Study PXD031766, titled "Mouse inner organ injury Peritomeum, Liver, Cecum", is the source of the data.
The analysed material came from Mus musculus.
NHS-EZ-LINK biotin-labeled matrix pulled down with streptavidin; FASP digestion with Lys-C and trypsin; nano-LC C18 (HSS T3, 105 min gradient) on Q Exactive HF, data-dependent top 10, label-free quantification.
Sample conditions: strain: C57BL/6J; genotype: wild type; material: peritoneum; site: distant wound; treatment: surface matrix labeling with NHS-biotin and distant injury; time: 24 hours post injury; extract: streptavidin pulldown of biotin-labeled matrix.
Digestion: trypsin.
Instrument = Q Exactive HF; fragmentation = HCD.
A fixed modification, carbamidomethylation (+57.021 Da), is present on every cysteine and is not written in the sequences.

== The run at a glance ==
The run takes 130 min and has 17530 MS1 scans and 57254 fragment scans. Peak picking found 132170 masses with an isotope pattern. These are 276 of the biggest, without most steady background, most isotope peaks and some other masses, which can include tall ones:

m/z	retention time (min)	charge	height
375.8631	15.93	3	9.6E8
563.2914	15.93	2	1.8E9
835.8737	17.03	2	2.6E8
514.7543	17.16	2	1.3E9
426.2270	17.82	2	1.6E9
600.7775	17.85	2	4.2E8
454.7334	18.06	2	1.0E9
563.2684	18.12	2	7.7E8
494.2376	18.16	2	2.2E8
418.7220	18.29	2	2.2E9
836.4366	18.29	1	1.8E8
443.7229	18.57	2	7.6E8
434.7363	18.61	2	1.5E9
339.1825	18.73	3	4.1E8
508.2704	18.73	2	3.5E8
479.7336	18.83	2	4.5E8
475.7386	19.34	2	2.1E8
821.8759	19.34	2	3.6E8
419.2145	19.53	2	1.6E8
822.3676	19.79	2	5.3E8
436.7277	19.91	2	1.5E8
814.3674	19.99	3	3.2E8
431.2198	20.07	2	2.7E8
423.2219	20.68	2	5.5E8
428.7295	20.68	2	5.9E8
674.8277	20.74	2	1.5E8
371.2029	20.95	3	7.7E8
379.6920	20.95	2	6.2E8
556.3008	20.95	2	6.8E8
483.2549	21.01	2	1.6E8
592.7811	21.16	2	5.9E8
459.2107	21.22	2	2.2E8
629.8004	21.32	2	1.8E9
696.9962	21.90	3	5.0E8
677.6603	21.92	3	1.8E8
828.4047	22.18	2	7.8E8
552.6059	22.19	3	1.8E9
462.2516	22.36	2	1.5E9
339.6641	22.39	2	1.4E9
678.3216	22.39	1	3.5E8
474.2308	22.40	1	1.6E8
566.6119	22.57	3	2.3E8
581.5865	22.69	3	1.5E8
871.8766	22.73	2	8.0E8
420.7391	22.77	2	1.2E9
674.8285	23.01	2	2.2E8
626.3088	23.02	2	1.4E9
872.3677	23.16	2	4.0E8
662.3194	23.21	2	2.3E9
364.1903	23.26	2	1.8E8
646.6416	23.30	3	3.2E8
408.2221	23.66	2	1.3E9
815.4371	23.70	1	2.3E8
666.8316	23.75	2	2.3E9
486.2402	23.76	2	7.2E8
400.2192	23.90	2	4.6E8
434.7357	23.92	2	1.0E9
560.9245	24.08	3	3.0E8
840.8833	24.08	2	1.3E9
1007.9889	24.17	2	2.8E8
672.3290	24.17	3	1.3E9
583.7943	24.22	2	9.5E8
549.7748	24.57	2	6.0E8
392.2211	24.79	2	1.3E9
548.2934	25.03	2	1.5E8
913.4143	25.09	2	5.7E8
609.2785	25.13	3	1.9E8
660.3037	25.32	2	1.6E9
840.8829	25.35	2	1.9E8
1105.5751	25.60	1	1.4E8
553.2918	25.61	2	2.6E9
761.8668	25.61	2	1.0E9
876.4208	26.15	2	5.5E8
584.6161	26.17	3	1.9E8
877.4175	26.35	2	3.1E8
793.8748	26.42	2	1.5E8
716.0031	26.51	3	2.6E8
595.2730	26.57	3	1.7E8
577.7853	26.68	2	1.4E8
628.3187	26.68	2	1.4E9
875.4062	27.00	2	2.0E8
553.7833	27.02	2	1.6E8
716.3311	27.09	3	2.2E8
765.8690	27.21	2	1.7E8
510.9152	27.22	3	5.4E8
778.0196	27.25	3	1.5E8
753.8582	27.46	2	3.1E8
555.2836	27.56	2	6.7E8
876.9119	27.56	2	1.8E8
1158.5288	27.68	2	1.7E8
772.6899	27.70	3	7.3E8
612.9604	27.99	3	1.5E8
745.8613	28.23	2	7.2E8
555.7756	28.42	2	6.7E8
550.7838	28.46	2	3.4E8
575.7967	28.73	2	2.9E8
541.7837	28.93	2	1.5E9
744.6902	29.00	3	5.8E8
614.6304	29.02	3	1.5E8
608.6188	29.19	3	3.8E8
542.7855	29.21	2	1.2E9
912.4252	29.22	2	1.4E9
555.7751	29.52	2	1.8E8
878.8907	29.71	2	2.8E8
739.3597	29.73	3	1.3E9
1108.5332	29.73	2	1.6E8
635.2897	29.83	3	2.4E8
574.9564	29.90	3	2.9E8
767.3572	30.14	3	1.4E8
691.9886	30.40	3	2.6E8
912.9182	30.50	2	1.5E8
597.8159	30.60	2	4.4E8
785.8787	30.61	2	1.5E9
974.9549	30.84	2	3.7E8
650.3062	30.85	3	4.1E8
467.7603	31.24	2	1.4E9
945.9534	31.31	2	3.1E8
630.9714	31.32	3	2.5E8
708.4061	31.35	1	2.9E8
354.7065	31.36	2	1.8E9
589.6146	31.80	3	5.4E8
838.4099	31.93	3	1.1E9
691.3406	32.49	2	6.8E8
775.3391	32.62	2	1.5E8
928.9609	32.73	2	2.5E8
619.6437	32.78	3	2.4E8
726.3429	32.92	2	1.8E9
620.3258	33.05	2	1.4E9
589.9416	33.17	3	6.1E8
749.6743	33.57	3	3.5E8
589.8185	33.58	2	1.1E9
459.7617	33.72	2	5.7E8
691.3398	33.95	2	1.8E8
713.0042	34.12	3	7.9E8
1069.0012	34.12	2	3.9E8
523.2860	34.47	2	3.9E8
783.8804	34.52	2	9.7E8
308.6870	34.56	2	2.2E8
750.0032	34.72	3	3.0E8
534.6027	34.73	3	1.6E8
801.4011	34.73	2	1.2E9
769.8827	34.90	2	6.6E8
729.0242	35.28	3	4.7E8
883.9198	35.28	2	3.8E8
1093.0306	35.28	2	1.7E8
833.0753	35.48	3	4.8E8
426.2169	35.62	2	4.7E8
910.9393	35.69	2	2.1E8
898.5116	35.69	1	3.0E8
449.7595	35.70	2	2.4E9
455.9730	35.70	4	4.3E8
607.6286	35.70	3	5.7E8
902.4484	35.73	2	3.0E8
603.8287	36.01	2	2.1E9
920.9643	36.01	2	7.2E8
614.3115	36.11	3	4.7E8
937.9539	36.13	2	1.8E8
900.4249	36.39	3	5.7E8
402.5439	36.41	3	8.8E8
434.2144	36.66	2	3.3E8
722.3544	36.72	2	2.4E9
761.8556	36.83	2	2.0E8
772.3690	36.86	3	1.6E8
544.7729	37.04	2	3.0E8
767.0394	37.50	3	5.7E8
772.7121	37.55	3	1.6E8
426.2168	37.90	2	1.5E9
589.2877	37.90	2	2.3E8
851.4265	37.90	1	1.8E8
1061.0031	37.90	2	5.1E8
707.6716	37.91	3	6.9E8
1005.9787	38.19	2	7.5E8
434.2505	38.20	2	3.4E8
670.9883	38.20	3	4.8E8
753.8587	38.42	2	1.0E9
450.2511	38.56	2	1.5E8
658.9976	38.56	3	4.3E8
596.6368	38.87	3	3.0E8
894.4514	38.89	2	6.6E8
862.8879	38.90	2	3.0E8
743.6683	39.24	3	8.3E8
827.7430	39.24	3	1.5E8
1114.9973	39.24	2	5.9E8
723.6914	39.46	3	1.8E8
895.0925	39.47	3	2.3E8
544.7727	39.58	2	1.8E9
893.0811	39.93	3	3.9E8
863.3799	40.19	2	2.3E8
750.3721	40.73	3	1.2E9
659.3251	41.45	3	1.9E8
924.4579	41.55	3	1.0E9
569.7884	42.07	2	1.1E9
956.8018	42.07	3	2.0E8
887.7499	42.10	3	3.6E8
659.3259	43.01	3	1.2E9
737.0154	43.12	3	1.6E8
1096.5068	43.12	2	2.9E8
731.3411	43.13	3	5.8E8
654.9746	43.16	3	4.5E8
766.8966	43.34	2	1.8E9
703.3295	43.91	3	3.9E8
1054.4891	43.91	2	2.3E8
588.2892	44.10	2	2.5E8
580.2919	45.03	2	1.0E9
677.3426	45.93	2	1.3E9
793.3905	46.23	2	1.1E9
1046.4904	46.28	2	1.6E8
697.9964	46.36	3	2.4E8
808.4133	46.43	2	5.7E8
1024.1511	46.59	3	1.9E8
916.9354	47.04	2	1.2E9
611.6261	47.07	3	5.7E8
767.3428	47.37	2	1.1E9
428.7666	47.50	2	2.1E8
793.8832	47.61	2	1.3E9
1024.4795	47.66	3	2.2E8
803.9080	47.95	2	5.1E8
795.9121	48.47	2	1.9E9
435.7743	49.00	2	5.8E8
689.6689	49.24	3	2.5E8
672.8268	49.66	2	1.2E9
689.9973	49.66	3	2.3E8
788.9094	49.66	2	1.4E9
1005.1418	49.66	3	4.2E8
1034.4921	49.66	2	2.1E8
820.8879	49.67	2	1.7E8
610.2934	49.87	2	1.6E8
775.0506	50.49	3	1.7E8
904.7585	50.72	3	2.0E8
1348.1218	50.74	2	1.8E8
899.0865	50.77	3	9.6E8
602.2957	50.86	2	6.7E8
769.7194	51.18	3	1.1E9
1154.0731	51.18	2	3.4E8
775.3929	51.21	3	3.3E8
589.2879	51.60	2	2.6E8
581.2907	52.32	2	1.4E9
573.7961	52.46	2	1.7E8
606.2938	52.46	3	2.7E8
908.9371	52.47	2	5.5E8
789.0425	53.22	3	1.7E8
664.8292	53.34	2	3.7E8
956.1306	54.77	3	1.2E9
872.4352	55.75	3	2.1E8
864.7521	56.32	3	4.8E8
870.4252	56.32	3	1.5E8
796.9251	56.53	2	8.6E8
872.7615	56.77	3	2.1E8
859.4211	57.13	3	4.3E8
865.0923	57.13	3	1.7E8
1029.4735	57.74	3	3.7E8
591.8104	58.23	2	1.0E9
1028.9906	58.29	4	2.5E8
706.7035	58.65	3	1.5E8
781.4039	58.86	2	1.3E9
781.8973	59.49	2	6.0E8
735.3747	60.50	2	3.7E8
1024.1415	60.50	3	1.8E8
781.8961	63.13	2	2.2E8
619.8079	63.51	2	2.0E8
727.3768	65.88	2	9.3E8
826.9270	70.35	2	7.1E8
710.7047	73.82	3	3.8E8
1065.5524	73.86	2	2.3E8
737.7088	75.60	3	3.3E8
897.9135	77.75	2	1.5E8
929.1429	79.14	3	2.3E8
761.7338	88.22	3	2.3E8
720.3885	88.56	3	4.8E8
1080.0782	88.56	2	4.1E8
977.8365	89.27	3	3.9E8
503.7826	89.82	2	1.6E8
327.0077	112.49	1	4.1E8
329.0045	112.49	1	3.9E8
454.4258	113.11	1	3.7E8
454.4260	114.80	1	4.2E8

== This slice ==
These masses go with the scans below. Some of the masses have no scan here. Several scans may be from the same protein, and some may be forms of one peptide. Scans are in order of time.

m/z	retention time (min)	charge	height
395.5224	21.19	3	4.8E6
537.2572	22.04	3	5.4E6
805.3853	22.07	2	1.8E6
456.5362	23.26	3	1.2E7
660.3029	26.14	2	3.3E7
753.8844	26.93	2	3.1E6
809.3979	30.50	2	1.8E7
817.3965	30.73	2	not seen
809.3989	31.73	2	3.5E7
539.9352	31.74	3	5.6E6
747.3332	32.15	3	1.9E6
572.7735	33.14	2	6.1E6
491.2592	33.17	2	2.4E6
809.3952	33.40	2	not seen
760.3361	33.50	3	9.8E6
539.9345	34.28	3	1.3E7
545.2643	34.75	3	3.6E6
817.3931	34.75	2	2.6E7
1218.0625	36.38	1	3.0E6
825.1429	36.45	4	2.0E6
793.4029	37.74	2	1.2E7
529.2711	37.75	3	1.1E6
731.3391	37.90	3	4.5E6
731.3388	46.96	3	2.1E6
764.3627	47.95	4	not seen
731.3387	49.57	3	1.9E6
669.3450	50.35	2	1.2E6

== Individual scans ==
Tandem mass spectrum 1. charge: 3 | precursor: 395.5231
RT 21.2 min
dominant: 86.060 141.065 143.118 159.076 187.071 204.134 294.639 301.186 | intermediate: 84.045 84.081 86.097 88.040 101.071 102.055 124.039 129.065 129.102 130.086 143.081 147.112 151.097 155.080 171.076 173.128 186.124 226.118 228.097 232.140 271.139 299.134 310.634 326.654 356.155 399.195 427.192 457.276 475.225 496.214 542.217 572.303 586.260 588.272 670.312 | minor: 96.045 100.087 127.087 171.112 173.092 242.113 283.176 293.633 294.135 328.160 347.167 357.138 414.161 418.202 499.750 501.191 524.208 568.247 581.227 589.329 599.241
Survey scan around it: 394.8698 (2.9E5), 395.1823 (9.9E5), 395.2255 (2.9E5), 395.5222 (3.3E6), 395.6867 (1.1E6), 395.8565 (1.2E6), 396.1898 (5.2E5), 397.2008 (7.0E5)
Assigned peaks: 147.11: y1 +K, 204.13: y2 +G, 301.19: y3 +P, 151.10: y3^2+, 457.28: y5 +GV, 572.30: y6 +D, 499.75: y12^2+, 187.07: b2 +GE, 357.14: b4 +P[Oxidation]G, 414.16: b5 +G, 542.22: b7 +AG, 129.10: y1-18, 130.09: y1-17, 186.12: y2-18, 283.18: y3-18, 524.21: b7-18, 159.08: a2, 228.10: internal P[Oxidation]GG, 299.13: internal P[Oxidation]GGA, 356.16: internal P[Oxidation]GGAG, 427.19: internal P[Oxidation]GGAGA, 84.05: immonium E-18, 84.08: immonium K-17, 88.04: immonium D, 102.06: immonium E
Interpretation: GEP[Oxidation]GGAGADGVPGK
Confidence: 70%
Protein: Collagen alpha-1(III) chain (Col3a1, P08121), if the peptide is right

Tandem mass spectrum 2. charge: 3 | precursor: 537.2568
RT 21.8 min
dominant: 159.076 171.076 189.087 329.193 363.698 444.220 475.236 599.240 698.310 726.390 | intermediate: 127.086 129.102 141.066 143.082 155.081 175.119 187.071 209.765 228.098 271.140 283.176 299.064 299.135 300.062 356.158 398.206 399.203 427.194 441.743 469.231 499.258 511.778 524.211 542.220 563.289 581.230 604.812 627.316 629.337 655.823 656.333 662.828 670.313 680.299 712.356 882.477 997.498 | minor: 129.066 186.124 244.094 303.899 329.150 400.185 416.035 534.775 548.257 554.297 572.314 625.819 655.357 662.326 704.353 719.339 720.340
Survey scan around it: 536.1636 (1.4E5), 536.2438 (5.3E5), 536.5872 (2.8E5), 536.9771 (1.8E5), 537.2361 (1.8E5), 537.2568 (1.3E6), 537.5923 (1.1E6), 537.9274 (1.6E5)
Assigned peaks: 175.12: y1 +R, 329.19: y3 +GP, 444.22: y4 +D, 572.31: y5 +K, 629.34: y6 +G, 726.39: y7 +P, 363.70: y7^2+, 882.48: y9 +GV, 441.74: y9^2+, 997.50: y10 +D, 499.26: y10^2+, 534.78: y11^2+ +A, 563.29: y12^2+ +G, 627.32: y14^2+ +GA, 655.82: y15^2+ +G, 712.36: y16^2+ +P[Oxidation], 475.24: y16^3+, 187.07: b2 +GE, 542.22: b7, 427.19: y4-17, 524.21: b7-18, 159.08: a2, 127.09: internal PG-28, 129.07: internal GA, 143.08: internal P[Oxidation]G-28, 155.08: internal PG, 171.08: internal P[Oxidation]G, 186.12: internal GK, 228.10: internal P[Oxidation]GG, 244.09: internal GAD, 283.18: internal PGK, 299.14: internal P[Oxidation]GGA, 356.16: internal P[Oxidation]GGAG, 398.21: internal PGKD
Interpretation: GEP[Oxidation]GGAGADGVPGKDGPR
Confidence: 90%
Protein: Collagen alpha-1(III) chain (Col3a1, P08121)

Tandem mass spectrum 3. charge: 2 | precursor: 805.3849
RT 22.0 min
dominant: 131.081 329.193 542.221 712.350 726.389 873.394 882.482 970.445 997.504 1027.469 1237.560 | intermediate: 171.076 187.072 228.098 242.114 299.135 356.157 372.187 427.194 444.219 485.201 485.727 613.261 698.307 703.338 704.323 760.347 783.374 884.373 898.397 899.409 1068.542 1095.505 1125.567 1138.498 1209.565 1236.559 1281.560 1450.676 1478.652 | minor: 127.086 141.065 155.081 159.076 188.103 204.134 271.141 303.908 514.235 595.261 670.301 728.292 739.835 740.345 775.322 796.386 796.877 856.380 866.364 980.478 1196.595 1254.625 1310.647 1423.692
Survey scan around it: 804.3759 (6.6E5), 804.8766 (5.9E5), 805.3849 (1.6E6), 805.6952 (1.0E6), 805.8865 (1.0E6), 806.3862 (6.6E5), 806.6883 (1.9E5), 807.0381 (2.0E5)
Same neutral mass as scan 2, in a different charge state and at about the same time. The peaks in common include that scan's b2, b7, y3, y4, y7, y9, y10 and y16^2+.
Assigned peaks: 329.19: y3 +GPR, 444.22: y4 +D, 726.39: y7 +PGK, 882.48: y9 +GV, 997.50: y10 +D, 1068.54: y11 +A, 1125.57: y12 +G, 1196.60: y13 +A, 1310.65: y15 +GG, 1423.69: y16 +P[Oxidation], 712.35: y16^2+, 187.07: b2 +GE, 485.20: b6, 542.22: b7 +G, 613.26: b8 +A, 728.29: b9 +D, 884.37: b11 +GV, 1281.56: b15, 427.19: y4-17, 980.48: y10-17, 703.34: y16-18^2+, 866.36: b11-18, 159.08: a2, 856.38: a11, 796.39: precursor-18^2+, 796.88: precursor-17^2+, 127.09: internal PG-28, 155.08: internal PG, 171.08: internal P[Oxidation]G, 228.10: internal P[Oxidation]GG, 299.14: internal P[Oxidation]GGA, 356.16: internal P[Oxidation]GGAG
Interpretation: GEP[Oxidation]GGAGADGVPGKDGPR
Confidence: 90%
Protein: Collagen alpha-1(III) chain (Col3a1, P08121)

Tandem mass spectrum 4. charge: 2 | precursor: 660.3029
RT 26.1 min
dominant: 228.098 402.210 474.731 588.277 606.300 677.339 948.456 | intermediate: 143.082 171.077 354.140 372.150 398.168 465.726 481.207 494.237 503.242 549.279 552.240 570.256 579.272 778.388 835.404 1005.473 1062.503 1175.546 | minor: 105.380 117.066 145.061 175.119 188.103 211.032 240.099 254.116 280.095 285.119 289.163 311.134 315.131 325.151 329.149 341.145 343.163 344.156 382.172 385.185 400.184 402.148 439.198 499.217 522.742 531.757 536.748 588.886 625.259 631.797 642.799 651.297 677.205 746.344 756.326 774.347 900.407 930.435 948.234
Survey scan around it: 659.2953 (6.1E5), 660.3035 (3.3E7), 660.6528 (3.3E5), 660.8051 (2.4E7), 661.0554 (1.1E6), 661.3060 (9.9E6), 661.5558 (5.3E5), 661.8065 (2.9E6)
Assigned peaks: 175.12: y1 +R, 289.16: y3 +GG, 402.21: y4 +P[Oxidation], 549.28: y5 +F, 606.30: y6 +G, 677.34: y7 +A, 778.39: y8 +T, 835.40: y9 +G, 948.46: y10 +P[Oxidation], 474.73: y10^2+, 1005.47: y11 +G, 503.24: y11^2+, 1062.50: y12 +G, 531.76: y12^2+, 1175.55: y13 +P[Oxidation], 588.28: y13^2+, 631.80: y14^2+ +S, 145.06: b2 +GS, 315.13: b4 +P[Oxidation]G, 372.15: b5 +G, 385.19: y4-17, 465.73: y10-18^2+, 494.24: y11-18^2+, 522.74: y12-18^2+, 579.27: y13-18^2+, 240.10: b3-18, 354.14: b5-18, 625.26: b8-18, 117.07: a2, 344.16: a5, 651.30: precursor-18^2+, 143.08: internal P[Oxidation]G-28, 171.08: internal P[Oxidation]G, 228.10: internal P[Oxidation]GG, 285.12: internal GGP[Oxidation]G, 329.15: internal GP[Oxidation]GT, 341.15: internal P[Oxidation]GGP[Oxidation], 343.16: internal P[Oxidation]GTA, 398.17: internal P[Oxidation]GGP[Oxidation]G, 400.18: internal P[Oxidation]GTAG, 499.22: internal P[Oxidation]GGP[Oxidation]GT
Interpretation: GSP[Oxidation]GGP[Oxidation]GTAGFP[Oxidation]GGR
Confidence: 90%
Protein: Collagen alpha-1(III) chain (Col3a1, P08121)

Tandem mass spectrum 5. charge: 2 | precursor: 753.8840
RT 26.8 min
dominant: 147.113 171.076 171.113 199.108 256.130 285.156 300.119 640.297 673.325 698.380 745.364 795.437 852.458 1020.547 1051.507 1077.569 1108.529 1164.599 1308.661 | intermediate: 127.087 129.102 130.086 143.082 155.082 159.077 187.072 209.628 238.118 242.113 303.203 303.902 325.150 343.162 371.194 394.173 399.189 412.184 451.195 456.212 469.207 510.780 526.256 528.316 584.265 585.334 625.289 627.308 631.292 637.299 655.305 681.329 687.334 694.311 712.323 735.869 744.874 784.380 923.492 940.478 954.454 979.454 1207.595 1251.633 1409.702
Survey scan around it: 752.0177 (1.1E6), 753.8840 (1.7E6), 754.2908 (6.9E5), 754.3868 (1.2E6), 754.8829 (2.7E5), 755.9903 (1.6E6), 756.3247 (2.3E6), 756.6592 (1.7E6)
Assigned peaks: 147.11: y1 +K, 303.20: y3 +GV, 528.32: y5 +PQ, 585.33: y6 +G, 698.38: y7 +P[Oxidation], 795.44: y8 +P, 852.46: y9 +G, 923.49: y10 +A, 1020.55: y11 +P, 510.78: y11^2+, 1077.57: y12 +G, 1164.60: y13 +S, 1251.63: y14 +S, 1308.66: y15 +G, 1409.70: y16 +T, 199.11: b2 +PT, 256.13: b3 +G, 343.16: b4 +S, 584.27: b7 +SGP, 655.31: b8 +A, 712.32: b9 +G, 979.45: b12 +PP[Oxidation]G, 129.10: y1-18, 130.09: y1-17, 238.12: b3-18, 325.15: b4-18, 412.18: b5-18, 469.21: b6-18, 637.30: b8-18, 694.31: b9-18, 171.11: a2, 627.31: a8, 744.87: precursor-18^2+, 745.36: precursor-17^2+, 127.09: internal GP-28, 143.08: internal P[Oxidation]G-28, 155.08: internal GP, 159.08: internal TG, 171.08: internal P[Oxidation]G, 242.11: internal SGP, 285.16: internal QGV
Interpretation: PTGSSGPAGPP[Oxidation]GPQGVK
Confidence: 90%
Protein: Collagen alpha-1(III) chain (Col3a1, P08121)

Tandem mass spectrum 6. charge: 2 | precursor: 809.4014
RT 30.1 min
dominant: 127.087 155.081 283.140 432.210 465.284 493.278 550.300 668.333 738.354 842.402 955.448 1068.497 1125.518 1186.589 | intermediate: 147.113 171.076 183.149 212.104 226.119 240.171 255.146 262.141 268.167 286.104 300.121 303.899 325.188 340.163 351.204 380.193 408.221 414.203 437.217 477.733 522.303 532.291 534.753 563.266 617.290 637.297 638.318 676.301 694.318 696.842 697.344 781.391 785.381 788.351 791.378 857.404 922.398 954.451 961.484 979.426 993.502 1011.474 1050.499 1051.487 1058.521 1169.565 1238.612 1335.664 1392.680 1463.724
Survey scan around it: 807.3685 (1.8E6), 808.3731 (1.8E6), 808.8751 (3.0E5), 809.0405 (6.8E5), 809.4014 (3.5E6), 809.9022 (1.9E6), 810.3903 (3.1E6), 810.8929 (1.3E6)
Assigned peaks: 147.11: y1 +K, 262.14: y2 +D, 432.21: y4 +P[Oxidation]G, 617.29: y6 +GQ, 785.38: y8 +PA, 842.40: y9 +G, 955.45: y10 +P[Oxidation], 1068.50: y11 +P[Oxidation], 534.75: y11^2+, 1125.52: y12 +G, 563.27: y12^2+, 1238.61: y13 +I, 1335.66: y14 +P, 668.33: y14^2+, 1392.68: y15 +G, 696.84: y15^2+, 1463.72: y16 +A, 155.08: b2 +GP, 226.12: b3 +A, 283.14: b4 +G, 380.19: b5 +P, 493.28: b6 +I, 550.30: b7 +G, 1058.52: b13, 1186.59: b14 +Q, 414.20: y4-18, 532.29: b7-18, 1169.57: b14-17, 127.09: a2, 255.15: a4, 465.28: a6, 522.30: a7, 171.08: internal GP[Oxidation], 268.17: internal GPI, 286.10: internal P[Oxidation]GD, 325.19: internal GPIG, 697.34: y15^2+ isotope
Interpretation: GPAGPIGP[Oxidation]P[Oxidation]GPAGQP[Oxidation]GDK
Confidence: 75%
Protein: Collagen alpha-1(III) chain (Col3a1, P08121), if the peptide is right

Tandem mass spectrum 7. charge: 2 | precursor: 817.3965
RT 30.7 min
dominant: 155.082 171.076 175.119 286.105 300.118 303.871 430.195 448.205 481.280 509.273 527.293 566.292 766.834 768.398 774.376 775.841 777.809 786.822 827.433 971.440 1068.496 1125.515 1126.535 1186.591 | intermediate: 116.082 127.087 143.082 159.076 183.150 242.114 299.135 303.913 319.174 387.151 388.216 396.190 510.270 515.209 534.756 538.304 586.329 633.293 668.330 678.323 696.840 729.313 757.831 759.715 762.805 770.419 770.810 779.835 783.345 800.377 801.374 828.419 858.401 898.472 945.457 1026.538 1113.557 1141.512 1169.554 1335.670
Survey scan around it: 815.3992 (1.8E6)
Assigned peaks: 801.37: y8, 858.40: y9 +G, 971.44: y10 +P[Oxidation], 1068.50: y11 +P, 534.76: y11^2+, 1125.52: y12 +G, 1335.67: y14 +PI, 668.33: y14^2+, 696.84: y15^2+ +G, 171.08: b2 +GP[Oxidation], 242.11: b3 +A, 299.14: b4 +G, 396.19: b5 +P, 509.27: b6 +I, 566.29: b7 +G, 143.08: a2, 481.28: a6, 286.11: internal P[Oxidation]GD
Interpretation: GP[Oxidation]AGPIGPP[Oxidation]GP[Oxidation]AGQP[Oxidation]GDK
Confidence: 70%
Protein: Collagen alpha-1(III) chain (Col3a1, P08121), if the peptide is right

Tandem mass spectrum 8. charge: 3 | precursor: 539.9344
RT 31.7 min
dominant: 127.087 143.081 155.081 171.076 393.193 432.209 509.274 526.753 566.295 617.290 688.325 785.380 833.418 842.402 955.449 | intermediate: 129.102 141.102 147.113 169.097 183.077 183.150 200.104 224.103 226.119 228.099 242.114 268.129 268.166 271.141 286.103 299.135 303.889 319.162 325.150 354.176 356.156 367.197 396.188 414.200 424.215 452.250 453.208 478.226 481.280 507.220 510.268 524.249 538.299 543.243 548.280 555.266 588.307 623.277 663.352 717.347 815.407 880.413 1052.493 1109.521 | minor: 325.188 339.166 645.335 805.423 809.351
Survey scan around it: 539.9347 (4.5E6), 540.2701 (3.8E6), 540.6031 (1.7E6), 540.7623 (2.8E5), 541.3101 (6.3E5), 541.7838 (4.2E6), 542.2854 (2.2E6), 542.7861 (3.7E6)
Assigned peaks: 147.11: y1 +K, 319.16: y3 +GD, 432.21: y4 +P[Oxidation], 617.29: y6 +GQ, 688.33: y7 +A, 785.38: y8 +P, 393.19: y8^2+, 842.40: y9 +G, 955.45: y10 +P[Oxidation], 478.23: y10^2+, 1052.49: y11 +P, 526.75: y11^2+, 1109.52: y12 +G, 555.27: y12^2+, 171.08: b2 +GP[Oxidation], 242.11: b3 +A, 299.14: b4 +G, 396.19: b5 +P, 509.27: b6 +I, 566.30: b7 +G, 663.35: b8 +P, 833.42: b10 +P[Oxidation]G, 129.10: y1-18, 414.20: y4-18, 543.24: y5-17, 224.10: b3-18, 548.28: b7-18, 645.34: b8-18, 815.41: b10-18, 143.08: a2, 271.14: a4, 481.28: a6, 538.30: a7, 805.42: a10, 127.09: internal GP-28, 141.10: internal PA-28, 155.08: internal GP, 169.10: internal PA, 226.12: internal AGP, 268.13: internal GPP[Oxidation], 268.17: internal GPI, 286.10: internal P[Oxidation]GD, 325.15: internal GPP[Oxidation]G, 325.19: internal GPIG, 339.17: internal P[Oxidation]AGP, 354.18: internal PAGQ, 356.16: internal GQP[Oxidation]G, 452.25: internal P[Oxidation]AGPI, 524.25: internal P[Oxidation]GPAGQ
Interpretation: GP[Oxidation]AGPIGPP[Oxidation]GPAGQP[Oxidation]GDK
Confidence: 70%
Protein: Collagen alpha-1(III) chain (Col3a1, P08121), if the peptide is right

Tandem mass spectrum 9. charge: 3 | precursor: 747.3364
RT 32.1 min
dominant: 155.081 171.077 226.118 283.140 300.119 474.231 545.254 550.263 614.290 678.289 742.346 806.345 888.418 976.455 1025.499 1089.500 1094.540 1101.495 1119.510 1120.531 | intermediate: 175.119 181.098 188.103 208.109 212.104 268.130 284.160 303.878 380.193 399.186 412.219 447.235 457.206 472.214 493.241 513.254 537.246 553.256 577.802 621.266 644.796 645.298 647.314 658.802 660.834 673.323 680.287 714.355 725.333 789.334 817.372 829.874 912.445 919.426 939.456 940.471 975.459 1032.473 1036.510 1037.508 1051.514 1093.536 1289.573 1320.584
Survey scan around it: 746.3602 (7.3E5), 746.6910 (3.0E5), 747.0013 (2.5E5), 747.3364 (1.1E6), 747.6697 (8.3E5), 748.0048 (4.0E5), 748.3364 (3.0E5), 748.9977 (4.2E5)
Assigned peaks: -
Interpretation: no reliable match

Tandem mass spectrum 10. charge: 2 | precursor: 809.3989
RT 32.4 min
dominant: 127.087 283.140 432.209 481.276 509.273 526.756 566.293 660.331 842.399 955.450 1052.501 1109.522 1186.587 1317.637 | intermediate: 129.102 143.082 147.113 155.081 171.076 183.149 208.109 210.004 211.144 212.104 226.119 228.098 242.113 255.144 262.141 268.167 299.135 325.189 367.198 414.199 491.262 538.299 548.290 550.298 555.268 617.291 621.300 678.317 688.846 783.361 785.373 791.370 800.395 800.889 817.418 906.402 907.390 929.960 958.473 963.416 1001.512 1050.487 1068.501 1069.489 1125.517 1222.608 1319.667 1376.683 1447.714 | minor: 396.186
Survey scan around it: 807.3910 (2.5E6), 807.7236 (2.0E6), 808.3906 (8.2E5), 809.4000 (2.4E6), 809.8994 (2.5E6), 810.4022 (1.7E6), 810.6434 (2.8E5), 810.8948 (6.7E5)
Assigned peaks: 147.11: y1 +K, 262.14: y2 +D, 432.21: y4 +P[Oxidation]G, 617.29: y6 +GQ, 785.37: y8 +PA, 842.40: y9 +G, 955.45: y10 +P[Oxidation], 1052.50: y11 +P, 526.76: y11^2+, 1109.52: y12 +G, 555.27: y12^2+, 1222.61: y13 +I, 1319.67: y14 +P, 660.33: y14^2+, 1376.68: y15 +G, 688.85: y15^2+, 1447.71: y16 +A, 171.08: b2 +GP[Oxidation], 242.11: b3 +A, 299.14: b4 +G, 396.19: b5 +P, 509.27: b6 +I, 566.29: b7 +G, 1001.51: b12, 1186.59: b14 +GQ, 129.10: y1-18, 414.20: y4-18, 491.26: b6-18, 548.29: b7-18, 143.08: a2, 481.28: a6, 538.30: a7, 800.40: precursor-18^2+, 800.89: precursor-17^2+, 127.09: internal GP-28, 155.08: internal GP, 183.15: internal PI-28, 211.14: internal PI, 226.12: internal AGP, 268.17: internal GPI, 283.14: internal GPAG, 325.19: internal GPIG
Interpretation: GP[Oxidation]AGPIGPP[Oxidation]GPAGQP[Oxidation]GDK
Confidence: 70%
Protein: Collagen alpha-1(III) chain (Col3a1, P08121), if the peptide is right

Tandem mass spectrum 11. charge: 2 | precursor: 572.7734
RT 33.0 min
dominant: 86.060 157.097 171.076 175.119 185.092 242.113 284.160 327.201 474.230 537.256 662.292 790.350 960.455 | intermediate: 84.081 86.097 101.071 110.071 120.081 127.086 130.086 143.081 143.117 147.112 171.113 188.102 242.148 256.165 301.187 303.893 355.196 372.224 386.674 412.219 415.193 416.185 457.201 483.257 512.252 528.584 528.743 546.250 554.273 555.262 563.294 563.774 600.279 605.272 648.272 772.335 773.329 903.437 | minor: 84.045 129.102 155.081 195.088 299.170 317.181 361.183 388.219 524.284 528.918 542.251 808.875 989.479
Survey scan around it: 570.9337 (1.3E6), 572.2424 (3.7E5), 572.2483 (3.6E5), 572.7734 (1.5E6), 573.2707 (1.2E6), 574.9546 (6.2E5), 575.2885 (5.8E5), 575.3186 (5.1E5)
Assigned peaks: 175.12: y1 +R, 361.18: y3 +GE, 474.23: y4 +P[Oxidation], 605.27: y5 +M, 662.29: y6 +G, 790.35: y7 +Q, 903.44: y8 +L, 960.46: y9 +G, 185.09: b2 +SP, 242.11: b3 +G, 355.20: b4 +L, 483.26: b5 +Q, 457.20: y4-17, 772.34: y7-18, 773.33: y7-17, 386.67: y7-18^2+, 157.10: a2, 327.20: a4, 563.77: precursor-18^2+, 127.09: internal PG-28, 143.08: internal P[Oxidation]G-28, 143.12: internal GL-28, 155.08: internal PG, 171.08: internal P[Oxidation]G, 171.11: internal GL, 242.15: internal LQ, 299.17: internal GLQ, 84.05: immonium E-18, 86.10: immonium L/I, 101.07: immonium Q
Interpretation: SPGLQGMP[Oxidation]GER
Confidence: 99%
Protein: Collagen alpha-1(III) chain (Col3a1, P08121)

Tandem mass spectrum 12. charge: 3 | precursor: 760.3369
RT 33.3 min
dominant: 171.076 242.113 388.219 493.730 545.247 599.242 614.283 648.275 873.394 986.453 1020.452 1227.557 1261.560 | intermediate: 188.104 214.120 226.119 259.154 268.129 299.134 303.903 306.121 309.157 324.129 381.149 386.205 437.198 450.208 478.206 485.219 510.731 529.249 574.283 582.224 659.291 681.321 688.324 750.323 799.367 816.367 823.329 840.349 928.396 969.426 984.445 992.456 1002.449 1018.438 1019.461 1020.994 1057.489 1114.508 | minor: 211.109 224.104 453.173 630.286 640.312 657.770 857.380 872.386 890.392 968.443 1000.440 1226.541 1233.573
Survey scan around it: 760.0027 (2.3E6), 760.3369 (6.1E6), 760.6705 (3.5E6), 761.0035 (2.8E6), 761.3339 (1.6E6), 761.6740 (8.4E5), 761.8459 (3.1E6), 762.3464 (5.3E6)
Assigned peaks: -
Interpretation: no reliable match

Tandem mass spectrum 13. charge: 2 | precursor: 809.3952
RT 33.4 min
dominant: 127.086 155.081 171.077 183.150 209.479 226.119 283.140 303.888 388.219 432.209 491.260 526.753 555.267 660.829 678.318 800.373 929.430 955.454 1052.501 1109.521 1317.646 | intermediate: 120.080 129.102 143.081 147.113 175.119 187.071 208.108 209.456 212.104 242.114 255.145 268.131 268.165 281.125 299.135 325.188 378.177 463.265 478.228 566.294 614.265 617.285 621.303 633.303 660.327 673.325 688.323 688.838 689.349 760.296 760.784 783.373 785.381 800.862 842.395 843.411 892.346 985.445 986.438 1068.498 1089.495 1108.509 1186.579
Assigned peaks: 147.11: y1 +K, 432.21: y4 +P[Oxidation]GD, 617.29: y6 +GQ, 688.32: y7 +A, 785.38: y8 +P, 842.40: y9 +G, 955.45: y10 +P[Oxidation], 478.23: y10^2+, 1052.50: y11 +P, 526.75: y11^2+, 1109.52: y12 +G, 555.27: y12^2+, 660.33: y14^2+ +PI, 688.84: y15^2+ +G, 171.08: b2 +GP[Oxidation], 242.11: b3 +A, 299.14: b4 +G, 566.29: b7 +PIG, 1186.58: b14, 129.10: y1-18, 281.13: b4-18, 378.18: b5-18, 491.26: b6-18, 143.08: a2, 127.09: internal GP-28, 155.08: internal GP, 226.12: internal AGP, 268.13: internal GPP[Oxidation], 268.17: internal GPI, 283.14: internal GPAG, 325.19: internal GPIG
Interpretation: GP[Oxidation]AGPIGPP[Oxidation]GPAGQP[Oxidation]GDK
Confidence: 50%
Other possibilities: GPAGP[Oxidation]IGPP[Oxidation]GPAGQP[Oxidation]GDK (15%)
The site of the modification is ambiguous.
Protein: Collagen alpha-1(III) chain (Col3a1, P08121), if the peptide is right

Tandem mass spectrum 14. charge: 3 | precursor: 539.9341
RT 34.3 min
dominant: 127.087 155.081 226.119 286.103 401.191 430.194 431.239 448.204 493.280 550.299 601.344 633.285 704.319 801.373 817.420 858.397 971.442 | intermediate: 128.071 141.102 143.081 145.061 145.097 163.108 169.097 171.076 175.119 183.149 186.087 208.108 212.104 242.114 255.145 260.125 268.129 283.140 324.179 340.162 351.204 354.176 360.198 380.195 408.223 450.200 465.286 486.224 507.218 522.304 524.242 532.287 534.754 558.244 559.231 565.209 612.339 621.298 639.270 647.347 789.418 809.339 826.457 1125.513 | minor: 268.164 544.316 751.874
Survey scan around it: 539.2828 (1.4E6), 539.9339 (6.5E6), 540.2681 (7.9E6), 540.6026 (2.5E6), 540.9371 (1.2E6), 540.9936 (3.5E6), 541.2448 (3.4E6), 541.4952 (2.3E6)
Assigned peaks: -
Interpretation: unknown

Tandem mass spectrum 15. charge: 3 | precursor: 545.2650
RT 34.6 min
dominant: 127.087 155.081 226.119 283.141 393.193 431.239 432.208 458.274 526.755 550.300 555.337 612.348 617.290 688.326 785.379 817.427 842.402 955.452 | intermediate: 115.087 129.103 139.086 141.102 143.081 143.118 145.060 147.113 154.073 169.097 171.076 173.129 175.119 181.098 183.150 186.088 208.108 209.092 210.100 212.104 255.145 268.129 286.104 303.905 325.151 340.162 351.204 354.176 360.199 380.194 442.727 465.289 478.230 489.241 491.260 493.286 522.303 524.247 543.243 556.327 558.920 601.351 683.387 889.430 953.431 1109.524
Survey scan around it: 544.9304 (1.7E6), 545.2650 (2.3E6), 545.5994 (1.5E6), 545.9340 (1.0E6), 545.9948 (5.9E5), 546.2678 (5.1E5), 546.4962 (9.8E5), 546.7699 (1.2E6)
Assigned peaks: 147.11: y1 +K, 432.21: y4 +P[Oxidation]GD, 617.29: y6 +GQ, 688.33: y7 +A, 785.38: y8 +P, 393.19: y8^2+, 842.40: y9 +G, 955.45: y10 +P[Oxidation], 478.23: y10^2+, 155.08: b2 +GP, 226.12: b3 +A, 283.14: b4 +G, 129.10: y1-18, 543.24: y5-17, 208.11: b3-18, 491.26: b6-18, 127.09: a2, 255.15: a4, 141.10: internal PA-28, 143.08: internal GP[Oxidation]-28, 169.10: internal PA, 171.08: internal GP[Oxidation], 186.09: internal GQ, 268.13: internal P[Oxidation]GP, 286.10: internal P[Oxidation]GD, 354.18: internal PAGQ, 524.25: internal P[Oxidation]GPAGQ
Interpretation: GPAGP[Oxidation]IGP[Oxidation]P[Oxidation]GPAGQP[Oxidation]GDK
Confidence: 35%
Protein: Collagen alpha-1(III) chain (Col3a1, P08121), if the peptide is right

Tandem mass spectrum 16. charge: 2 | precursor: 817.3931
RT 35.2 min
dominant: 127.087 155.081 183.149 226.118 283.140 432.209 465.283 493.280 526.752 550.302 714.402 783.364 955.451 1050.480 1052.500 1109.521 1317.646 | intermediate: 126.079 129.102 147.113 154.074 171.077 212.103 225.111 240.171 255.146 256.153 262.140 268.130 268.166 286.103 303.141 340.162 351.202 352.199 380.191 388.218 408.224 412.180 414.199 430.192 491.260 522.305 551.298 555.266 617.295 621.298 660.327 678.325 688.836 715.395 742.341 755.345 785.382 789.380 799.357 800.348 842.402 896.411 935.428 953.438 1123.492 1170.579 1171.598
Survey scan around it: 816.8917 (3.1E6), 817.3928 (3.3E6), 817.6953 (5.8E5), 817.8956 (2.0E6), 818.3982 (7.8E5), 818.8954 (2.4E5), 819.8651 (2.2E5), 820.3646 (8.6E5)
Assigned peaks: -
Interpretation: none found

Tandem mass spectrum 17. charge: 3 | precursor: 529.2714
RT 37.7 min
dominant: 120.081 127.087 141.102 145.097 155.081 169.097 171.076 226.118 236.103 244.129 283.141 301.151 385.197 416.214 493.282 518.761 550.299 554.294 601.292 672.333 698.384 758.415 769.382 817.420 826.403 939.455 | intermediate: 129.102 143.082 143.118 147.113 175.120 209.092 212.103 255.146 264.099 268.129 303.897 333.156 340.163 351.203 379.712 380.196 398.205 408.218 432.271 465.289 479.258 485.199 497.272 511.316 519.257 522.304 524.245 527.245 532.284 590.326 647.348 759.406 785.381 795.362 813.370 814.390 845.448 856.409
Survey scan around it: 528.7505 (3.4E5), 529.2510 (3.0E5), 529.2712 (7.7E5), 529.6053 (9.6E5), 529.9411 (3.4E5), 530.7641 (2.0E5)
Assigned peaks: 147.11: y1 +K, 416.21: y4 +PGD, 601.29: y6 +GQ, 301.15: y6^2+, 672.33: y7 +A, 769.38: y8 +P, 385.20: y8^2+, 826.40: y9 +G, 939.46: y10 +P[Oxidation], 518.76: y11^2+ +P, 155.08: b2 +GP, 226.12: b3 +A, 283.14: b4 +G, 380.20: b5 +P, 493.28: b6 +I, 550.30: b7 +G, 647.35: b8 +P, 817.42: b10 +P[Oxidation]G, 129.10: y1-18, 244.13: y2-18, 398.21: y4-18, 527.25: y5-17, 532.28: b7-18, 127.09: a2, 255.15: a4, 522.30: a7, 141.10: internal PA-28, 143.08: internal P[Oxidation]G-28, 169.10: internal PA, 171.08: internal P[Oxidation]G, 268.13: internal GPP[Oxidation], 340.16: internal GQPG, 524.25: internal P[Oxidation]GPAGQ
Interpretation: GPAGPIGPP[Oxidation]GPAGQPGDK
Confidence: 90%
Protein: Collagen alpha-1(III) chain (Col3a1, P08121)

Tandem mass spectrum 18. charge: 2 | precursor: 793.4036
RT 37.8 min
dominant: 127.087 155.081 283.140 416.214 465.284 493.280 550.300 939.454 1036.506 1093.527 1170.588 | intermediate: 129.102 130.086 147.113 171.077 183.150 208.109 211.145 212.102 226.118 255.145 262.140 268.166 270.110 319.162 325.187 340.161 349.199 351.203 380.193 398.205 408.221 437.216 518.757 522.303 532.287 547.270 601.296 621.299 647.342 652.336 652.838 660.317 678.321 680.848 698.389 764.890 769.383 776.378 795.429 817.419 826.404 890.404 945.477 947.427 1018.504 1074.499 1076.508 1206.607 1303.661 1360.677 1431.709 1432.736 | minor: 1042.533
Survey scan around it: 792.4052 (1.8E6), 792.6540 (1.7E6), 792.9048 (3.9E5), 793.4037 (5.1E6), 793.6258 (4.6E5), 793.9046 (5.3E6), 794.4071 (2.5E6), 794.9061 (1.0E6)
Same neutral mass as scan 17, at another charge and at about the same time. The peaks in common include that scan's b10, y1, y4, y6, y8, y9, y10 and y11^2+.
Assigned peaks: 147.11: y1 +K, 262.14: y2 +D, 319.16: y3 +G, 416.21: y4 +P, 601.30: y6 +GQ, 769.38: y8 +PA, 826.40: y9 +G, 939.45: y10 +P[Oxidation], 1036.51: y11 +P, 518.76: y11^2+, 1093.53: y12 +G, 547.27: y12^2+, 1206.61: y13 +I, 1303.66: y14 +P, 652.34: y14^2+, 1360.68: y15 +G, 680.85: y15^2+, 1431.71: y16 +A, 764.89: y17^2+ +P, 155.08: b2 +GP, 226.12: b3 +A, 283.14: b4 +G, 380.19: b5 +P, 493.28: b6 +I, 550.30: b7 +G, 817.42: b10 +PP[Oxidation]G, 1042.53: b13 +PAG, 1170.59: b14 +Q, 129.10: y1-18, 130.09: y1-17, 398.21: y4-18, 1018.50: y11-18, 1076.51: y12-17, 208.11: b3-18, 532.29: b7-18, 127.09: a2, 255.15: a4, 465.28: a6, 522.30: a7, 171.08: internal P[Oxidation]G, 183.15: internal PI-28, 211.15: internal PI, 268.17: internal GPI, 270.11: internal PGD, 325.19: internal GPIG, 340.16: internal GQPG, 652.84: y14^2+ isotope
Interpretation: GPAGPIGPP[Oxidation]GPAGQPGDK
Confidence: 90%
Protein: Collagen alpha-1(III) chain (Col3a1, P08121)

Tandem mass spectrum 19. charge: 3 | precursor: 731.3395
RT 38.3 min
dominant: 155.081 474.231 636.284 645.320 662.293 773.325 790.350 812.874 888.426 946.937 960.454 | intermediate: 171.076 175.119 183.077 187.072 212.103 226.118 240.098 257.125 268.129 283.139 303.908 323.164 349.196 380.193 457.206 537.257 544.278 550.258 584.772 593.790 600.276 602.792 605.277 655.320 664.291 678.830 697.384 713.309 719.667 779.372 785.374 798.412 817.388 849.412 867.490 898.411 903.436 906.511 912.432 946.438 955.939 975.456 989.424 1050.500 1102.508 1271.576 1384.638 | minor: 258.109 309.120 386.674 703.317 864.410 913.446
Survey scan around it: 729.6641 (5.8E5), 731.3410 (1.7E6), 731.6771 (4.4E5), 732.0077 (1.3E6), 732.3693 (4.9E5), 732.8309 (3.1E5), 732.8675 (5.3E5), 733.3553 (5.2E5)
Compared with scan 11, this peptide measures about 1047.46 Da heavier. The peaks in common include that scan's y1, y4, y5, y6, y7, y8 and y9.
Assigned peaks: 175.12: y1 +R, 474.23: y4 +P[Oxidation]GE, 605.28: y5 +M, 662.29: y6 +G, 790.35: y7 +Q, 903.44: y8 +L, 960.45: y9 +G, 537.26: y10^2+ +P[Oxidation], 155.08: b2 +GP, 226.12: b3 +A, 283.14: b4 +G, 380.19: b5 +P, 550.26: b7 +P[Oxidation]G, 817.39: b10 +PP[Oxidation]G, 888.43: b11 +A, 975.46: b12 +S, 457.21: y4-17, 773.33: y7-17, 386.67: y7-18^2+, 600.28: y12-18^2+, 812.87: y17-18^2+, 898.41: y19-17^2+, 946.44: y20-18^2+, 946.94: y20-17^2+, 1271.58: b16-18, 1384.64: b17-18, 171.08: internal P[Oxidation]G, 187.07: internal GE, 240.10: internal GSP[Oxidation]-18, 258.11: internal GSP[Oxidation], 268.13: internal GPP[Oxidation]
Interpretation: GPAGPP[Oxidation]GPP[Oxidation]GASGSP[Oxidation]GLQGMP[Oxidation]GER
Confidence: 70%
Protein: Collagen alpha-1(III) chain (Col3a1, P08121), if the peptide is right

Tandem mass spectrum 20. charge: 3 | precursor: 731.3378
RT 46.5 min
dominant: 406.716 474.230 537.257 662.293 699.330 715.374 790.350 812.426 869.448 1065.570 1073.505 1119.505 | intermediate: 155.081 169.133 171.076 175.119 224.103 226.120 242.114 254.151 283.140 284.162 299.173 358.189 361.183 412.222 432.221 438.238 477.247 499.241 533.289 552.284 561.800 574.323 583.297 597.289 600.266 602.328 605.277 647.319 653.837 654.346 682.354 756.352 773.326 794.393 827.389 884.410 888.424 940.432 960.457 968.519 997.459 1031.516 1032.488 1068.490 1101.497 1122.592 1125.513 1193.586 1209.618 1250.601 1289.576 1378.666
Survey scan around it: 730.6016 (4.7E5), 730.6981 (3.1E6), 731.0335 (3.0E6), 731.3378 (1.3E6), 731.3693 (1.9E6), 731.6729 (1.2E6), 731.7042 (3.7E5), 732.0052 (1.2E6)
Relative to scan 11, this peptide measures about 1047.46 Da heavier. The peaks in common include that scan's y1, y3, y4, y5, y6, y7 and y9. Moved by the same mass: that scan's b3 to 1289.58 (b16 here).
Assigned peaks: 175.12: y1 +R, 361.18: y3 +GE, 474.23: y4 +P[Oxidation], 605.28: y5 +M, 662.29: y6 +G, 790.35: y7 +Q, 960.46: y9 +GL, 1073.51: y10 +P[Oxidation], 537.26: y10^2+, 155.08: b2 +GP, 226.12: b3 +A, 283.14: b4 +G, 647.32: b8, 888.42: b11 +P[Oxidation]GA, 1119.51: b14 +SGS, 1289.58: b16 +P[Oxidation]G, 773.33: y7-17, 1101.50: b14-18, 242.11: internal P[Oxidation]GA, 284.16: internal P[Oxidation]GL, 299.17: internal GLQ, 412.22: internal P[Oxidation]GLQ
Interpretation: GPAGPP[Oxidation]GPP[Oxidation]GASGSP[Oxidation]GLQGMP[Oxidation]GER
Confidence: 55%
Other possibilities: GPAGPPGP[Oxidation]P[Oxidation]GASGSP[Oxidation]GLQGMP[Oxidation]GER (10%)
The site of the modification is ambiguous.
Protein: Collagen alpha-1(III) chain (Col3a1, P08121), if the peptide is right

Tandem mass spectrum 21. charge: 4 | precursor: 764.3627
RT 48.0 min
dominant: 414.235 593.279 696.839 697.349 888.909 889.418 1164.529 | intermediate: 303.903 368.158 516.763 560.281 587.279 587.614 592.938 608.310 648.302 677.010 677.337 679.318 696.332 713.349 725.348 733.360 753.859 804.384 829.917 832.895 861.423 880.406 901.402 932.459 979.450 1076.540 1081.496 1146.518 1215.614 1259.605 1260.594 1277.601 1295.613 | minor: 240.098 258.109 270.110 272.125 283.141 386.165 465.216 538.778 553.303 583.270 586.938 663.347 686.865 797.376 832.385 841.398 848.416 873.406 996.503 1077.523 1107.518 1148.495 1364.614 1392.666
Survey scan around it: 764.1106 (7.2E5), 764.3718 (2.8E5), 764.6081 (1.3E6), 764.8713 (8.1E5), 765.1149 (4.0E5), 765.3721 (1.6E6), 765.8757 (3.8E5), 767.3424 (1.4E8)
Assigned peaks: 414.24: y4, 697.35: y7 +PGE, 996.50: y10 +NGK, 1295.61: y13 +P[Oxidation]GE, 648.30: y13^2+, 1392.67: y14 +P, 696.84: y14^2+, 725.35: y15^2+ +G, 753.86: y16^2+ +G, 804.38: y17^2+ +T, 832.90: y18^2+ +G, 889.42: y19^2+ +P[Oxidation], 593.28: y19^3+, 932.46: y30^3+, 979.45: b11, 1107.52: b12 +Q, 1164.53: b13 +G, 1277.60: b14 +I, 583.27: y6-17, 880.41: y19-18^2+, 1146.52: b13-18, 1259.61: b14-18, 1260.59: b14-17, 272.13: internal P[Oxidation]GT, 283.14: internal GPQ, 386.17: internal P[Oxidation]GTGG
Interpretation: GDSGPP[Oxidation]GPQGLQGIP[Oxidation]GTGGPP[Oxidation]GENGKPGEP[Oxidation]GPK
Confidence: 30%
Protein: Collagen alpha-1(III) chain (Col3a1, P08121), if the peptide is right

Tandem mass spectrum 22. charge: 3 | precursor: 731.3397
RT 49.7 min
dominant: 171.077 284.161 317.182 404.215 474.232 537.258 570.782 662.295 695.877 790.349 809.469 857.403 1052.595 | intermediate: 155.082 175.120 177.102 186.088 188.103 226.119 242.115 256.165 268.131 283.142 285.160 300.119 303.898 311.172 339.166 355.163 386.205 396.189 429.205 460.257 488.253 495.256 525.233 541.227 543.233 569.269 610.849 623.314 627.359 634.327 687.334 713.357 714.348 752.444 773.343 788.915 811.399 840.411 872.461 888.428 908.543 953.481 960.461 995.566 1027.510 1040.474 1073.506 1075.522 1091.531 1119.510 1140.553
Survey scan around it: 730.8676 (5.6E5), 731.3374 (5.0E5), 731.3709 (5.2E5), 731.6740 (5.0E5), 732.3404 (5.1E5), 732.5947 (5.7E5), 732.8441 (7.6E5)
Assigned peaks: 175.12: y1 +R, 474.23: y4 +P[Oxidation]GE, 662.30: y6 +GM, 790.35: y7 +Q, 960.46: y9 +GL, 1073.51: y10 +P[Oxidation], 537.26: y10^2+, 155.08: b2 +GP, 226.12: b3 +A, 283.14: b4 +G, 888.43: b11, 1119.51: b14 +SGS
Interpretation: GPAGPP[Oxidation]GPP[Oxidation]GASGSP[Oxidation]GLQGMP[Oxidation]GER
Confidence: 30%
Other possibilities: GPAGP[Oxidation]PGPP[Oxidation]GASGSP[Oxidation]GLQGMP[Oxidation]GER (5%)
The site of the modification is ambiguous.
Protein: Collagen alpha-1(III) chain (Col3a1, P08121), if the peptide is right

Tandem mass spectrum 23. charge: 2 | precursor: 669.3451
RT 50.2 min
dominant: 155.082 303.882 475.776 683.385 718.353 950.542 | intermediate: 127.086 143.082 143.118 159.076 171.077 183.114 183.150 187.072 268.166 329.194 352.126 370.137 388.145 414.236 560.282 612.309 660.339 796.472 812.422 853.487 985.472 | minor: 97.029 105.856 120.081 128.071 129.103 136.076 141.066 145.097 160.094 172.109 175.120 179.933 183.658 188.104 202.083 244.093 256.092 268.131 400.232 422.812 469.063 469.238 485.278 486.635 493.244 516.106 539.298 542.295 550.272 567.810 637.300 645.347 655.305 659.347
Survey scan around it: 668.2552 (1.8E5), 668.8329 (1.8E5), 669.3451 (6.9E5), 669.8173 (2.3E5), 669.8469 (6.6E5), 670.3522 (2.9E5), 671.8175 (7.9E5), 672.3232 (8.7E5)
Assigned peaks: 175.12: y1 +R, 329.19: y3 +GP, 400.23: y4 +A, 683.39: y7 +P[Oxidation]GI, 796.47: y8 +L, 853.49: y9 +G, 950.54: y10 +P, 475.78: y10^2+, 187.07: b2 +GE, 244.09: b3 +G, 388.15: b5 +GS, 655.31: b8 +PGL, 370.14: b5-18, 637.30: b8-18, 159.08: a2, 660.34: precursor-18^2+, 127.09: internal PG-28, 143.08: internal P[Oxidation]G-28, 155.08: internal PG, 171.08: internal P[Oxidation]G, 202.08: internal GGS, 268.17: internal PGL
Interpretation: GEGGSPGLP[Oxidation]GIAGPR
Confidence: 70%
Protein: Collagen alpha-1(III) chain (Col3a1, P08121), if the peptide is right

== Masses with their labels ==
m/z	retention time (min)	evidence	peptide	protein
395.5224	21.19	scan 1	GEP[Oxidation]GGAGADGVPGK (uncertain)	Col3a1, if the peptide is right
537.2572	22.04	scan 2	GEP[Oxidation]GGAGADGVPGKDGPR	Col3a1
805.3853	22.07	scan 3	GEP[Oxidation]GGAGADGVPGKDGPR	Col3a1
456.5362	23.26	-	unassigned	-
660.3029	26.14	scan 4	GSP[Oxidation]GGP[Oxidation]GTAGFP[Oxidation]GGR	Col3a1
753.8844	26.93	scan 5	PTGSSGPAGPP[Oxidation]GPQGVK	Col3a1
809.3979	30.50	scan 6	GPAGPIGP[Oxidation]P[Oxidation]GPAGQP[Oxidation]GDK (uncertain)	Col3a1, if the peptide is right
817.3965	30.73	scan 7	GP[Oxidation]AGPIGPP[Oxidation]GP[Oxidation]AGQP[Oxidation]GDK (uncertain)	Col3a1, if the peptide is right
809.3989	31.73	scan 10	GP[Oxidation]AGPIGPP[Oxidation]GPAGQP[Oxidation]GDK (uncertain)	Col3a1, if the peptide is right
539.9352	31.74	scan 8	GP[Oxidation]AGPIGPP[Oxidation]GPAGQP[Oxidation]GDK (uncertain)	Col3a1, if the peptide is right
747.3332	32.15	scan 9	unassigned	-
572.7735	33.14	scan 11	SPGLQGMP[Oxidation]GER	Col3a1
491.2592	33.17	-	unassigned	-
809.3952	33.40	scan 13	GP[Oxidation]AGPIGPP[Oxidation]GPAGQP[Oxidation]GDK (uncertain)	Col3a1, if the peptide is right
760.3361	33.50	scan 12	unassigned	-
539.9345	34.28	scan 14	unassigned	-
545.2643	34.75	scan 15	GPAGP[Oxidation]IGP[Oxidation]P[Oxidation]GPAGQP[Oxidation]GDK (only a guess)	Col3a1, if the peptide is right
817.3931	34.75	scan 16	unassigned	-
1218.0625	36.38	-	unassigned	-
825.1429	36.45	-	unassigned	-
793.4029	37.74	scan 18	GPAGPIGPP[Oxidation]GPAGQPGDK	Col3a1
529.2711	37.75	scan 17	GPAGPIGPP[Oxidation]GPAGQPGDK	Col3a1
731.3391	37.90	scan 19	GPAGPP[Oxidation]GPP[Oxidation]GASGSP[Oxidation]GLQGMP[Oxidation]GER (uncertain)	Col3a1, if the peptide is right
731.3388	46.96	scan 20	GPAGPP[Oxidation]GPP[Oxidation]GASGSP[Oxidation]GLQGMP[Oxidation]GER (uncertain)	Col3a1, if the peptide is right
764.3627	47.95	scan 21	GDSGPP[Oxidation]GPQGLQGIP[Oxidation]GTGGPP[Oxidation]GENGKPGEP[Oxidation]GPK (only a guess)	Col3a1, if the peptide is right
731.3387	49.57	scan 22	GPAGPP[Oxidation]GPP[Oxidation]GASGSP[Oxidation]GLQGMP[Oxidation]GER (only a guess)	Col3a1, if the peptide is right
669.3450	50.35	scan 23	GEGGSPGLP[Oxidation]GIAGPR (uncertain)	Col3a1, if the peptide is right

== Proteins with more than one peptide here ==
- Scans 2, 3, 4, 5, 11, 17 and 18: 5 peptides of Collagen alpha-1(III) chain (Col3a1, P08121). These scans cover residues 720-730, 743-778, 843-859 and 863-877 of its 1464 residues. Scans 1, 6, 7, 8, 10, 13, 15, 19, 20, 21, 22 and 23 may belong here too.